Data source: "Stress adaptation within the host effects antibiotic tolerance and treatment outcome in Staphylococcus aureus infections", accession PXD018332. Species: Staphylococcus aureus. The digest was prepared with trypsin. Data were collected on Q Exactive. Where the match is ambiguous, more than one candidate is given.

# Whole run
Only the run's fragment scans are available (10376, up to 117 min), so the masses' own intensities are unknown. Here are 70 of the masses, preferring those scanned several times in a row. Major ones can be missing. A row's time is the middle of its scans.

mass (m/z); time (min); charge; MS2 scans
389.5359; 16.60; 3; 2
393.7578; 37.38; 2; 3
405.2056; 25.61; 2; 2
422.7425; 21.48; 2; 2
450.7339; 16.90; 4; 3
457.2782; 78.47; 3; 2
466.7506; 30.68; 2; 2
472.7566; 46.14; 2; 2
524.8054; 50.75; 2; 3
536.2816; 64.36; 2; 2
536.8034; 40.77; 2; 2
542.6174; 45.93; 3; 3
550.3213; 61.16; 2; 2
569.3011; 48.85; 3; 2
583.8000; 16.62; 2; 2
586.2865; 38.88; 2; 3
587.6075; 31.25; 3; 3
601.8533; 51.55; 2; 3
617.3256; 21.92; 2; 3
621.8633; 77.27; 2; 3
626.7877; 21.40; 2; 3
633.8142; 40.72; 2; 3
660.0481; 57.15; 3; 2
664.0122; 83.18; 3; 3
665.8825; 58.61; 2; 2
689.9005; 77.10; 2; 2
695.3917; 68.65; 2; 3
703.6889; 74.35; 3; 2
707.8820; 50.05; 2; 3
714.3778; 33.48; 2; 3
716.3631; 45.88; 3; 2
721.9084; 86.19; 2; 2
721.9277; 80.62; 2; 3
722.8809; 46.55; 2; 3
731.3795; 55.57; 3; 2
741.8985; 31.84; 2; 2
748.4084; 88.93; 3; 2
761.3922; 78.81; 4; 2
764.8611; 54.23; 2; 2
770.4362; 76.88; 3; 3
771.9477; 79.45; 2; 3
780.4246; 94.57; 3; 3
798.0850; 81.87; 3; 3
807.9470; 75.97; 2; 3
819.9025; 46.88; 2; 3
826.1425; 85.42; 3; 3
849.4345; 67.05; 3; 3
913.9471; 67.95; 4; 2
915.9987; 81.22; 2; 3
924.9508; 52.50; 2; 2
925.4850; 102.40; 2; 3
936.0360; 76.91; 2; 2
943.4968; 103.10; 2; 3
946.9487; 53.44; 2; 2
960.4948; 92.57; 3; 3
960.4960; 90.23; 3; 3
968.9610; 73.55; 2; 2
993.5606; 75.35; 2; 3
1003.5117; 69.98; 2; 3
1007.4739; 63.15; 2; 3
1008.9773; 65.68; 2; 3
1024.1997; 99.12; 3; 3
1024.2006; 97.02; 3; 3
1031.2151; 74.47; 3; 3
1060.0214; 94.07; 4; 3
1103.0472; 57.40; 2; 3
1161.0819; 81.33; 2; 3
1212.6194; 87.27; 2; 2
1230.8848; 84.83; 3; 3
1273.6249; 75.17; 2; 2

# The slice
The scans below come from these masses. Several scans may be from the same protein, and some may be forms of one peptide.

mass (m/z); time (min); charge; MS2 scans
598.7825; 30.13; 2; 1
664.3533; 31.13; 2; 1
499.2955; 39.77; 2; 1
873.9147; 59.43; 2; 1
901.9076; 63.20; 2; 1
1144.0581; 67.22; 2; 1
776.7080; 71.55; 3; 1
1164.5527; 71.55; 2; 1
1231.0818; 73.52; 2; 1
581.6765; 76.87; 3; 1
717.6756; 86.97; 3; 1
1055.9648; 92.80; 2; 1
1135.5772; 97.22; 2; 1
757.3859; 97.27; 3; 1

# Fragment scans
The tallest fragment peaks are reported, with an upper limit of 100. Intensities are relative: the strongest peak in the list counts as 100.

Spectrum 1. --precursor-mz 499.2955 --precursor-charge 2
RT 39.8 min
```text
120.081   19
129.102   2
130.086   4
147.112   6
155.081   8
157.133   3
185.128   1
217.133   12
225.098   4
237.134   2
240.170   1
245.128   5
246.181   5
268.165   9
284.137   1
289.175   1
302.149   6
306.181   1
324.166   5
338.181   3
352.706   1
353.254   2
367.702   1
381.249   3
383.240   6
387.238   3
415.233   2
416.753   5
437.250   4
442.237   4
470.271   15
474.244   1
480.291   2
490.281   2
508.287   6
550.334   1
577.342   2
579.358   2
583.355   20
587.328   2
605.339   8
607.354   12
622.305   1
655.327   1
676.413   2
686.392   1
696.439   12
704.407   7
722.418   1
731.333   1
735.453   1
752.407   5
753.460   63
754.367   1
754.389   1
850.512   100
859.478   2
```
Ion assignments: {"120.081": "imm. F", "129.102": "y1-H2O", "130.086": "y1-NH3", "147.112": "y1", "155.081": "internal-PG", "217.133": "a2", "225.098": "internal-SH", "237.134": "internal-HV", "245.128": "b2", "246.181": "y2", "268.165": "internal-PGL", "284.137": "b3-H2O", "302.149": "b3", "324.166": "internal-SHV", "338.181": "internal-ISH", "367.702": "b7-H2O^2", "381.249": "internal-PGLI", "383.240": "y3", "387.238": "a4", "415.233": "b4", "416.753": "y8-H2O^2", "437.250": "internal-ISHV", "470.271": "y4", "583.355": "y5", "605.339": "internal-PGLISH", "696.439": "y6", "735.453": "y7-H2O", "752.407": "b7", "753.460": "y7", "850.512": "y8"}
Assignment: FPGLISHVK - 99%

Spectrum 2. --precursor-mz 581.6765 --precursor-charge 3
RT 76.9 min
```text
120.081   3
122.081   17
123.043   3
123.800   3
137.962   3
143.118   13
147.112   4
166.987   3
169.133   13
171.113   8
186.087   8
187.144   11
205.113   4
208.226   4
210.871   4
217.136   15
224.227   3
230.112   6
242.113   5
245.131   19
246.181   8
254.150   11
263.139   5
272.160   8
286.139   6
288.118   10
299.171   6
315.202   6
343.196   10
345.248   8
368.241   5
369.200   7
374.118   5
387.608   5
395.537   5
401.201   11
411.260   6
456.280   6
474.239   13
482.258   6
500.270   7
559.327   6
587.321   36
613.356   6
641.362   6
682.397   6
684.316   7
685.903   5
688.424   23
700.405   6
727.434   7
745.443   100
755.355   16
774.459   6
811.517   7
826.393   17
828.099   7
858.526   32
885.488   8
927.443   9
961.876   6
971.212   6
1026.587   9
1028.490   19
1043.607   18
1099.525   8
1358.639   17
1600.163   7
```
Ion assignments: {"143.118": "internal-LG-CO", "147.112": "y1", "171.113": "internal-LG", "186.087": "internal-GQ", "217.136": "a2", "230.112": "internal-TGA", "245.131": "b2", "246.181": "y2", "254.150": "internal-ITG-H2O", "272.160": "internal-ITG", "288.118": "internal-GTE", "299.171": "internal-LGQ", "343.196": "internal-ITGA", "345.248": "y3", "401.201": "internal-IGTE", "559.327": "a6", "587.321": "b6", "682.397": "b7-H2O", "688.424": "y6", "700.405": "b7", "727.434": "y7-H2O", "745.443": "y7", "858.526": "y8", "885.488": "b9", "1026.587": "y10-NH3", "1043.607": "y10"}
Assignment: IMITGALGQIGTELVVK - 99%

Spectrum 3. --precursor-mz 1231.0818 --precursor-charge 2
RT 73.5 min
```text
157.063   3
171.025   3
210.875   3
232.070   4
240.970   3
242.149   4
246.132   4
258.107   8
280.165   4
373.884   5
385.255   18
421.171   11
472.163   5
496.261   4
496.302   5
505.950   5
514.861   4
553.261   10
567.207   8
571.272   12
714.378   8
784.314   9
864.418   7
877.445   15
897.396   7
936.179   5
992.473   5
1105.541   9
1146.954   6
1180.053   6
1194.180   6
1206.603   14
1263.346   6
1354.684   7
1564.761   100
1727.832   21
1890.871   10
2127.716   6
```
Ion assignments: {"242.149": "internal-IQ", "258.107": "internal-QE", "385.255": "y3", "421.171": "internal-QEY", "553.261": "b5-H2O", "571.272": "b5", "714.378": "y6", "864.418": "y14^2", "877.445": "y7", "897.396": "b7", "992.473": "y8", "1105.541": "y9", "1206.603": "y10", "1564.761": "y13", "1727.832": "y14", "1890.871": "y15"}
Assignment: EAIQEYYPNFTLDYDVDPIR - 90%

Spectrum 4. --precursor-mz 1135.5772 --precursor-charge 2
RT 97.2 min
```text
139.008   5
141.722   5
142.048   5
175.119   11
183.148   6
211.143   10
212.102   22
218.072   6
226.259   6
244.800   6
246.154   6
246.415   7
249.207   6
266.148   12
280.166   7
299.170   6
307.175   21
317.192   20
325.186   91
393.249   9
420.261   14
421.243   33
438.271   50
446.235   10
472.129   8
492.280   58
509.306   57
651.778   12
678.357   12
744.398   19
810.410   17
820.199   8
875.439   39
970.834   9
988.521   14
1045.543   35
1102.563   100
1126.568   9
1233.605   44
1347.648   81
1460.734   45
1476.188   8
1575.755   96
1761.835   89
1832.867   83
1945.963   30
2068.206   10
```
Ion assignments: {"175.119": "y1", "183.148": "internal-PI-CO", "211.143": "internal-PI", "212.102": "b2", "246.154": "y2", "299.170": "internal-NAL", "307.175": "b3-H2O", "317.192": "y3", "325.186": "b3", "420.261": "b4-H2O", "421.243": "b4-NH3", "438.271": "b4", "446.235": "y4", "492.280": "b5-NH3", "509.306": "b5", "678.357": "b6-NH3", "744.398": "y7", "810.410": "b7", "875.439": "y8", "988.521": "y9", "1045.543": "y10", "1102.563": "y11", "1126.568": "parent-H2O^2", "1233.605": "y12", "1347.648": "y13", "1460.734": "y14", "1575.755": "y15", "1761.835": "y16", "1832.867": "y17", "1945.963": "y18"}
Assignment: NPILAWDLNMGGLMNALEAAR - 99%

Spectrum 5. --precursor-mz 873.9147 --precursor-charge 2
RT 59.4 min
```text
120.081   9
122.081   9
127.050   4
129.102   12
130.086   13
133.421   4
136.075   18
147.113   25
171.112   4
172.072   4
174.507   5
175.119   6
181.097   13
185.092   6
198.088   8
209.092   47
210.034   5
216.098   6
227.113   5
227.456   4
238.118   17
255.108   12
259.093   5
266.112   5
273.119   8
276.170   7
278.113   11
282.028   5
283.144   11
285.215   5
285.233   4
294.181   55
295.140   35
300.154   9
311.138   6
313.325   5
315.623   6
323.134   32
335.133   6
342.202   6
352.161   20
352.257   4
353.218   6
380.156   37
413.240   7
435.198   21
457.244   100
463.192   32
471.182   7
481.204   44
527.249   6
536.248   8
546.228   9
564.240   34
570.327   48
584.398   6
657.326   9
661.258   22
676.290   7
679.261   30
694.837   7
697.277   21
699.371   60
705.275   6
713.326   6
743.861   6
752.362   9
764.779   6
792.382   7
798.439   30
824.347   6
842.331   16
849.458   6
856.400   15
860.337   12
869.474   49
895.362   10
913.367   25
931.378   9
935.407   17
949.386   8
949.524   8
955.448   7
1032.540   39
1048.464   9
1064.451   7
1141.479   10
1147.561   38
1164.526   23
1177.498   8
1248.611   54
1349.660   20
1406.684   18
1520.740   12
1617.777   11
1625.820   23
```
Ion assignments: {"120.081": "imm. F", "129.102": "y1-H2O", "130.086": "y1-NH3", "136.075": "imm. Y", "147.113": "y1", "171.112": "internal-AV", "172.072": "internal-GGG", "198.088": "internal-GGT-H2O", "209.092": "b2-H2O", "216.098": "internal-GGT", "266.112": "b3-H2O", "273.119": "internal-GGGT", "276.170": "y2-H2O", "283.144": "internal-YF-CO", "294.181": "y2", "300.154": "internal-AVE", "311.138": "internal-YF", "323.134": "b4-H2O", "342.202": "internal-VEI", "380.156": "b5-H2O", "413.240": "internal-AVEI", "457.244": "y3", "481.204": "b6-H2O", "570.327": "y4", "694.837": "y12-H2O^2", "697.277": "b8-H2O", "699.371": "y5", "798.439": "y6", "860.337": "b9-H2O", "869.474": "y7", "931.378": "b10-H2O", "949.386": "b10", "1032.540": "y8", "1048.464": "b11", "1147.561": "y9", "1177.498": "b12", "1248.611": "y10", "1349.660": "y11", "1406.684": "y12", "1617.777": "y15"}
Assignment: EPGGGTTDYAVEIYFK - 99%

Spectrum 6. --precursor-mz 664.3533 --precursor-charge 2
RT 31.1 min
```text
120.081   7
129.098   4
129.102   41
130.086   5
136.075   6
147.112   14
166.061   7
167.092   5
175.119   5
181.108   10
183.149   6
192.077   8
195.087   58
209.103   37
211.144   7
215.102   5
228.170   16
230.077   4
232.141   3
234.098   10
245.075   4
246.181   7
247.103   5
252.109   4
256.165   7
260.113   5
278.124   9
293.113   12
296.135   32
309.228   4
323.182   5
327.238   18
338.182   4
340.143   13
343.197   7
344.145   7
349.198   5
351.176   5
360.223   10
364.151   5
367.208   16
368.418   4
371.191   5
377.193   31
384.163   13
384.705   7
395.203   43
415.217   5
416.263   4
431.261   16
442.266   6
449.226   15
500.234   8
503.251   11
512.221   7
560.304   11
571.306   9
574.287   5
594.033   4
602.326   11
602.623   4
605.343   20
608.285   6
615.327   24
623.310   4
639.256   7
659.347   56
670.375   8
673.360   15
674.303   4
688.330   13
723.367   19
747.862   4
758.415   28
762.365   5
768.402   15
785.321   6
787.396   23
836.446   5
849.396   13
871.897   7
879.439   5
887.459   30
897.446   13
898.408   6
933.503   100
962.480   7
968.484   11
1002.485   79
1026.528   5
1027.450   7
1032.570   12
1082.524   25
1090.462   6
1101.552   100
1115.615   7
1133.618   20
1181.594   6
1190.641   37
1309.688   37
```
Ion assignments: {"129.102": "y1-H2O", "130.086": "y1-NH3", "136.075": "imm. Y", "147.112": "y1", "167.092": "a2", "195.087": "b2", "228.170": "y2-H2O", "246.181": "y2", "278.124": "b3-H2O", "296.135": "b3", "343.197": "y3-NH3", "360.223": "y3", "364.151": "internal-YEA", "367.208": "a4", "377.193": "b4-H2O", "384.705": "b7^2", "395.203": "b4", "431.261": "y4", "449.226": "b8^2", "503.251": "internal-PIYE", "560.304": "y5", "574.287": "internal-PIYEA", "605.343": "b6", "688.330": "internal-PIYEAN", "723.367": "y6", "768.402": "b7", "836.446": "y7", "879.439": "b8-H2O", "897.446": "b8", "933.503": "y8", "968.484": "b9", "1032.570": "y9", "1082.524": "b10", "1115.615": "y10-H2O", "1133.618": "y10", "1181.594": "b11", "1190.641": "y11"}
Assignment: HGTVPIYEANVK - 99%

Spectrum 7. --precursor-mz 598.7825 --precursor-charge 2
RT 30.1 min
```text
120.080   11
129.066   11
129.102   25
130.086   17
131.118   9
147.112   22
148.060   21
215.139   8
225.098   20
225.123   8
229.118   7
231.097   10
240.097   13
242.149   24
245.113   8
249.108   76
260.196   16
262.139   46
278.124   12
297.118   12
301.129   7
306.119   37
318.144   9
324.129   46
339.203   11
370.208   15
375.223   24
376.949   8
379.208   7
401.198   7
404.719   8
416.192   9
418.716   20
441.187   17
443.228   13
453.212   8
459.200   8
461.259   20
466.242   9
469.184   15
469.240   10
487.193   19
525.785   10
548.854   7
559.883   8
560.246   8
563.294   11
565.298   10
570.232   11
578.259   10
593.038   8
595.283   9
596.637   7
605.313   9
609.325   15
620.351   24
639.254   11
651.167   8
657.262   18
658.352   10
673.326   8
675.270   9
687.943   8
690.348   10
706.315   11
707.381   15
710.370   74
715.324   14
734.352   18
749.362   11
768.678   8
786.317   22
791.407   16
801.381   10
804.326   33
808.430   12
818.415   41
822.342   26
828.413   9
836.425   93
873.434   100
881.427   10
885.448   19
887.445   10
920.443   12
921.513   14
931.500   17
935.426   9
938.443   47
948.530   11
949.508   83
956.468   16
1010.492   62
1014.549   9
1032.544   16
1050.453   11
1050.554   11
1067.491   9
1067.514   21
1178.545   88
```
Ion assignments: {"120.080": "imm. F", "129.102": "y1-H2O", "130.086": "y1-NH3", "147.112": "y1", "245.113": "y2-NH3", "262.139": "y2", "306.119": "b3-H2O", "324.129": "b3", "375.223": "y3", "459.200": "a4", "469.184": "b4-H2O", "487.193": "b4", "570.232": "b5-H2O", "609.325": "y5", "657.262": "b6-H2O", "675.270": "b6", "710.370": "y6", "804.326": "b7-H2O", "822.342": "b7", "873.434": "y7", "935.426": "b8", "1010.492": "y8", "1050.453": "b9", "1067.514": "y9"}
Assignment: EGHYTSFIDK - 99%

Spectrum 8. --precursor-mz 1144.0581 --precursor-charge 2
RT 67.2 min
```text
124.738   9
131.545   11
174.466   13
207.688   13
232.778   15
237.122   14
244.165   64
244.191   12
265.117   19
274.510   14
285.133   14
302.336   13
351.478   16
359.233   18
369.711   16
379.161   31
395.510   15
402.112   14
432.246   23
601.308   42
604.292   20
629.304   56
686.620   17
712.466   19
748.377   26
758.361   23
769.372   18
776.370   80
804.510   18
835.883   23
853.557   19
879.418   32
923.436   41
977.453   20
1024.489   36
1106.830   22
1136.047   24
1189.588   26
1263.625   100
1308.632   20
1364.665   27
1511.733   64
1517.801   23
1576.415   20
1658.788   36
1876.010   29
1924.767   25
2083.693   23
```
Ion assignments: {"237.122": "a2", "244.165": "y2", "265.117": "b2", "285.133": "internal-HF", "379.161": "b3", "432.246": "y4", "601.308": "a5", "604.292": "y6", "629.304": "b5", "748.377": "a6", "758.361": "b6-H2O", "776.370": "b6", "879.418": "y9", "923.436": "b7", "1024.489": "b8", "1263.625": "y13", "1364.665": "y14", "1511.733": "y15", "1658.788": "y16"}
Assignment: TYNLHFFTPSSIGAFGDSTPK - 99%

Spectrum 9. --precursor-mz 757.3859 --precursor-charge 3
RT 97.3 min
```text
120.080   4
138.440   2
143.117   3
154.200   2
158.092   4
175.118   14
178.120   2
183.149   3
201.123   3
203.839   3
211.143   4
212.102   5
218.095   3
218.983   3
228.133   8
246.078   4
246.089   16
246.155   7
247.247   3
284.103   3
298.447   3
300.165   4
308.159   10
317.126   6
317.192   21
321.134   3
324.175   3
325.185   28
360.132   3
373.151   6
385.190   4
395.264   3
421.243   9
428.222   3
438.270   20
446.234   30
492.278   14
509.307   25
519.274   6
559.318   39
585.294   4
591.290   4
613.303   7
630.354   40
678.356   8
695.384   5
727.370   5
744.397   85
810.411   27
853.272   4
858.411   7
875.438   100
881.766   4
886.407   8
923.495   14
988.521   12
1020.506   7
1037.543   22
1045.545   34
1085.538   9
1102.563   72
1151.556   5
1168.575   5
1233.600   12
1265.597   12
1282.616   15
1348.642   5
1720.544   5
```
The same neutral mass as scan 4, at another charge and at about the same time. Recurring here: that scan's y3, y4, y7, y8, y9, y10, y11 and y12.
Ion assignments: {"158.092": "y1-NH3", "175.118": "y1", "183.149": "internal-PI-CO", "211.143": "internal-PI", "212.102": "b2", "218.095": "internal-NM-CO", "228.133": "internal-LN", "246.089": "internal-NM", "246.155": "y2", "300.165": "y3-NH3", "308.159": "b3-NH3", "317.126": "internal-MNA", "317.192": "y3", "325.185": "b3", "360.132": "internal-NMGG", "373.151": "internal-AWD", "395.264": "internal-PILA", "421.243": "b4-NH3", "428.222": "y4-H2O", "438.270": "b4", "446.234": "y4", "492.278": "b5-NH3", "509.307": "b5", "559.318": "y5", "630.354": "y6", "678.356": "b6-NH3", "695.384": "b6", "727.370": "y7-NH3", "744.397": "y7", "810.411": "b7", "858.411": "y8-NH3", "875.438": "y8", "923.495": "b8", "988.521": "y9", "1020.506": "b9-NH3", "1037.543": "b9", "1045.545": "y10", "1085.538": "y11-NH3", "1102.563": "y11", "1151.556": "b10-NH3", "1168.575": "b10", "1233.600": "y12", "1265.597": "b12-NH3", "1282.616": "b12"}
Assignment: NPILAWDLNMGGLMNALEAAR - 99%

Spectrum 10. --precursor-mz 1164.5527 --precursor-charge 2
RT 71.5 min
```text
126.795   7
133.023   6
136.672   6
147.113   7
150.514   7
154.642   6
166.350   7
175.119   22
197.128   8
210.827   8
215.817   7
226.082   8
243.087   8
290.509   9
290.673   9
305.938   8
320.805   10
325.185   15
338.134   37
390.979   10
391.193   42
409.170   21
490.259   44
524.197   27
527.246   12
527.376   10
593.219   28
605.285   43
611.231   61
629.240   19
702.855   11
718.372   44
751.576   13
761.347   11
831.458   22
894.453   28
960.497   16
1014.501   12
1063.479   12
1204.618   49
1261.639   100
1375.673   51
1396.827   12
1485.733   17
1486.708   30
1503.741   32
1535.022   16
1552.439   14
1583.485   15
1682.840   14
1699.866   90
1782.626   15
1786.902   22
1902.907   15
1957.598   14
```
Ion assignments: {"175.119": "y1", "197.128": "internal-PV", "325.185": "internal-PVQ", "338.134": "b3-H2O", "391.193": "y3", "409.170": "b4-H2O", "490.259": "y4", "524.197": "b5-H2O", "605.285": "y5", "611.231": "b6-H2O", "629.240": "b6", "718.372": "y6", "831.458": "y7", "960.497": "y8", "1204.618": "y10", "1261.639": "y11", "1375.673": "y12", "1485.733": "y13-H2O", "1486.708": "y13-NH3", "1503.741": "y13", "1682.840": "y15-NH3", "1699.866": "y15", "1786.902": "y16"}
Assignment: EPEADSPVQNGPFEILDVTDR - 99%

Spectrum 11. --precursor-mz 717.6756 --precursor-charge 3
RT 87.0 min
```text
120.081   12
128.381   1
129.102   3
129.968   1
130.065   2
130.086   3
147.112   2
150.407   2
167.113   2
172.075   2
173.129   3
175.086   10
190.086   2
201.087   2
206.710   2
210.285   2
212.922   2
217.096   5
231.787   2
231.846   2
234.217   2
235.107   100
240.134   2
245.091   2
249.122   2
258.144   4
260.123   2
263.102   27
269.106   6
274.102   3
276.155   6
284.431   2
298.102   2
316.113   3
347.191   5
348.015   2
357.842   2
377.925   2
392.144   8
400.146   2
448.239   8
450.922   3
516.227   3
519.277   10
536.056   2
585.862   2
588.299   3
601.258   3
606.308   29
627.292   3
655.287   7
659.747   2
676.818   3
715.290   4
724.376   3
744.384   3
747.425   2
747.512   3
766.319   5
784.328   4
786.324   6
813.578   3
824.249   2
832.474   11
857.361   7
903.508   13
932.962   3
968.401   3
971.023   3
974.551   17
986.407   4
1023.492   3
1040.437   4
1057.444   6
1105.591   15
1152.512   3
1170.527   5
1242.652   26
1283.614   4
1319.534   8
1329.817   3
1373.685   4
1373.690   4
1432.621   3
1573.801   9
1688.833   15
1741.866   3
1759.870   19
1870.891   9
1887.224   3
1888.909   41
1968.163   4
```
Ion assignments: {"120.081": "imm. F", "129.102": "y1-H2O", "130.086": "y1-NH3", "147.112": "y1", "201.087": "internal-EA", "235.107": "a2", "245.091": "b2-H2O", "258.144": "y2-H2O", "260.123": "internal-SAT", "263.102": "b2", "269.106": "internal-MH", "274.102": "internal-ADS", "276.155": "y2", "298.102": "internal-EAD-H2O", "316.113": "internal-EAD", "347.191": "y3", "392.144": "b3", "400.146": "internal-MHM", "448.239": "y4", "519.277": "y5", "588.299": "y6-H2O", "606.308": "y6", "832.474": "y8", "903.508": "y9", "974.551": "y10", "1105.591": "y11", "1242.652": "y12", "1319.534": "b12", "1373.690": "y13", "1432.621": "b13", "1573.801": "y15", "1688.833": "y16", "1741.866": "y17-H2O", "1759.870": "y17", "1870.891": "y18-H2O", "1888.909": "y18"}
Assignment: DFEADSLMHMAALLSATAEK - 99%

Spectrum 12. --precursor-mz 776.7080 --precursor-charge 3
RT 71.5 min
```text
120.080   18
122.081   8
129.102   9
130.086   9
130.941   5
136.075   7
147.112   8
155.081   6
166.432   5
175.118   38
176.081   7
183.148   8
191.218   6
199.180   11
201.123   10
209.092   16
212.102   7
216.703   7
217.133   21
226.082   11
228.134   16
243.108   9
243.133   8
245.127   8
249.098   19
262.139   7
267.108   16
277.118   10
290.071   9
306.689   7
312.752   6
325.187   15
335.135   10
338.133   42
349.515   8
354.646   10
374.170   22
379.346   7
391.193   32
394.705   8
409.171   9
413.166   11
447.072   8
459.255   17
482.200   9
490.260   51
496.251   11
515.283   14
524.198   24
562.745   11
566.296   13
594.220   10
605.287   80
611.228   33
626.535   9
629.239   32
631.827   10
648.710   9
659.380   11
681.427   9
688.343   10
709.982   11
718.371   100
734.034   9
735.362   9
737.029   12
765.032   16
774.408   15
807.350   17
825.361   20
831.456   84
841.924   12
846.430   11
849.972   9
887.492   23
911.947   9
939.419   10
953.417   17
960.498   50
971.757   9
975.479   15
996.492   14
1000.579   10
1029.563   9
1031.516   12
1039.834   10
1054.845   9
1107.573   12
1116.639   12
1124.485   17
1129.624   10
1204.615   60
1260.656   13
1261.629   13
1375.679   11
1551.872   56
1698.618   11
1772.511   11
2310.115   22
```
The same neutral mass as scan 10, at another charge and at about the same time. The peaks in common include that scan's y4, y5, y6, y7, y8, y10, y11 and y12.
Ion assignments: {"120.080": "imm. F", "155.081": "internal-GP", "175.118": "y1", "201.123": "internal-VT", "209.092": "b2-H2O", "217.133": "internal-PF-CO", "228.134": "internal-VQ", "243.108": "internal-QN", "243.133": "internal-EI", "245.127": "internal-PF", "277.118": "internal-FE", "325.187": "internal-PVQ", "338.133": "b3-H2O", "374.170": "y3-NH3", "391.193": "y3", "409.171": "b4-H2O", "413.166": "internal-PEAD", "490.260": "y4", "496.251": "internal-PVQNG", "524.198": "b5-H2O", "605.287": "y5", "611.228": "b6-H2O", "629.239": "b6", "688.343": "y12^2", "718.371": "y6", "807.350": "b8-H2O", "825.361": "b8", "831.456": "y7", "841.924": "y15-NH3^2", "953.417": "b9", "960.498": "y8", "1107.573": "y9", "1124.485": "b11", "1204.615": "y10", "1261.629": "y11", "1375.679": "y12"}
Assignment: EPEADSPVQNGPFEILDVTDR - 99%

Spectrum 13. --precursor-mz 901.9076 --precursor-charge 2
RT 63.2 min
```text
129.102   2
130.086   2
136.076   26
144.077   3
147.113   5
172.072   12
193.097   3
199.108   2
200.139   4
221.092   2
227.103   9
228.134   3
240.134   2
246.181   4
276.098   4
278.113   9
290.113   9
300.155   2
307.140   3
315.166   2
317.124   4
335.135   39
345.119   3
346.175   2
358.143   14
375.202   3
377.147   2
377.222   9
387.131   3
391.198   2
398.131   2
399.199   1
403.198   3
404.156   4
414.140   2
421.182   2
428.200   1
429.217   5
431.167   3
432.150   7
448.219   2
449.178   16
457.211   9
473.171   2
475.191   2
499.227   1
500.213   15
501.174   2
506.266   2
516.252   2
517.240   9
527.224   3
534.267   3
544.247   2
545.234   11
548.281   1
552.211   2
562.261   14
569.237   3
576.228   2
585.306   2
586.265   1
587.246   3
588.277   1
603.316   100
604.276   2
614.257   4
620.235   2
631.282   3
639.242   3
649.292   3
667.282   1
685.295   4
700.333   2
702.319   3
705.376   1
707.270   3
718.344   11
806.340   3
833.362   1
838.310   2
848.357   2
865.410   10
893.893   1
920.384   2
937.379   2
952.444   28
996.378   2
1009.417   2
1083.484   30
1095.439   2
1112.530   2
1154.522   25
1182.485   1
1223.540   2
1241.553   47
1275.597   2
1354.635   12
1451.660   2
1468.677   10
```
Ion assignments: {"129.102": "y1-H2O", "130.086": "y1-NH3", "136.076": "imm. Y", "144.077": "a2", "147.113": "y1", "172.072": "b2", "193.097": "internal-GY-CO", "199.108": "internal-PE-CO", "200.139": "internal-NL-CO", "221.092": "internal-GY", "227.103": "internal-PE", "228.134": "internal-NL", "246.181": "y2", "278.113": "internal-YN", "307.140": "a3", "315.166": "internal-NLS", "317.124": "b3-H2O", "335.135": "b3", "358.143": "internal-PEM", "377.147": "internal-SAMS", "377.222": "y3", "391.198": "internal-YNL", "403.198": "internal-LSAM", "421.182": "a4", "431.167": "b4-H2O", "432.150": "b4-NH3", "448.219": "internal-GYNL", "449.178": "b4", "457.211": "internal-PEMV", "473.171": "internal-DPEM", "506.266": "y4", "534.267": "a5", "544.247": "b5-H2O", "545.234": "b5-NH3", "562.261": "b5", "585.306": "y5-H2O", "603.316": "y5", "631.282": "b6-H2O", "649.292": "b6", "700.333": "y6-H2O", "702.319": "b7-H2O", "718.344": "y6", "833.362": "b8-H2O", "865.410": "y7", "920.384": "b9-H2O", "952.444": "y8", "1083.484": "y9", "1154.522": "y10", "1182.485": "b11-H2O", "1223.540": "y11-H2O", "1241.553": "y11", "1354.635": "y12", "1451.660": "y13-NH3", "1468.677": "y13"}
Assignment: NGYNLSAMSFDPEMVK - 99%

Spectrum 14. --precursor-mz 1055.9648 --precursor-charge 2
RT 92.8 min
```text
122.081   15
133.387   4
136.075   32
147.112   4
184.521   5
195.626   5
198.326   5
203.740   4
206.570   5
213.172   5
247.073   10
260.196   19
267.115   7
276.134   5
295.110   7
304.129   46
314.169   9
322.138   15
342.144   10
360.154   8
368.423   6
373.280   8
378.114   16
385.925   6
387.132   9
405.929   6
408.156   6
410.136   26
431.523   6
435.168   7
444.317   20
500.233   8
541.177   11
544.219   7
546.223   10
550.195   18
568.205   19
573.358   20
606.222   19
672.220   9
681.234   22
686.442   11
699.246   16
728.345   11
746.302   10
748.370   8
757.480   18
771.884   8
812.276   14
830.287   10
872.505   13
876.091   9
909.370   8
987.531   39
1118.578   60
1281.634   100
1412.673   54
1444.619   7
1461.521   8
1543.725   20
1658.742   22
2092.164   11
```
Ion assignments: {"136.075": "imm. Y", "147.112": "y1", "247.073": "internal-MD", "260.196": "y2", "267.115": "internal-YM-CO", "295.110": "internal-YM", "304.129": "b3-H2O", "314.169": "internal-AIE", "322.138": "b3", "373.280": "y3", "378.114": "internal-MDM", "410.136": "internal-YMD", "435.168": "b4-H2O", "444.317": "y4", "541.177": "internal-YMDM", "550.195": "b5-H2O", "568.205": "b5", "573.358": "y5", "681.234": "b6-H2O", "686.442": "y6", "699.246": "b6", "757.480": "y7", "812.276": "b7-H2O", "830.287": "b7", "872.505": "y8", "987.531": "y9", "1118.578": "y10", "1281.634": "y11", "1412.673": "y12", "1543.725": "y13", "1658.742": "y14"}
Assignment: GTYMDMMYMDDAIEAIIK - 99%

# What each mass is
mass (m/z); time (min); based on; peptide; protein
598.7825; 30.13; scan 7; EGHYTSFIDK; SAV0553
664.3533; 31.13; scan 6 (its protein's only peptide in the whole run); HGTVPIYEANVK; mnhC1 (rests on one peptide)
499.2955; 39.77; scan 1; FPGLISHVK; SAV0553
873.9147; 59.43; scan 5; EPGGGTTDYAVEIYFK; SAV0553
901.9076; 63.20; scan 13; NGYNLSAMSFDPEMVK; SAV0553
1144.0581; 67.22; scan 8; TYNLHFFTPSSIGAFGDSTPK; SAV0553
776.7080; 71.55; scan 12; EPEADSPVQNGPFEILDVTDR; SAV0553
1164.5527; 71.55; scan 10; EPEADSPVQNGPFEILDVTDR; SAV0553
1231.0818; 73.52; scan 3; EAIQEYYPNFTLDYDVDPIR; SAV0553
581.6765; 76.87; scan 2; IMITGALGQIGTELVVK; SAV0553
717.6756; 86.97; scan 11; DFEADSLMHMAALLSATAEK; SAV0553
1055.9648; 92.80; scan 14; GTYMDMMYMDDAIEAIIK; SAV0553
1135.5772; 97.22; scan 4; NPILAWDLNMGGLMNALEAAR; SAV0553
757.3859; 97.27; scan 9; NPILAWDLNMGGLMNALEAAR; SAV0553

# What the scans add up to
- Scans 1, 2, 3, 4, 5, 7, 8, 9, 10, 11, 12, 13 and 14: 11 peptides of Uncharacterized epimerase/dehydratase SAV0553 (SAV0553, Q99W56). These scans cover residues 4-20, 37-57, 66-127, 169-193, 197-224 and 237-272 of its 321 residues.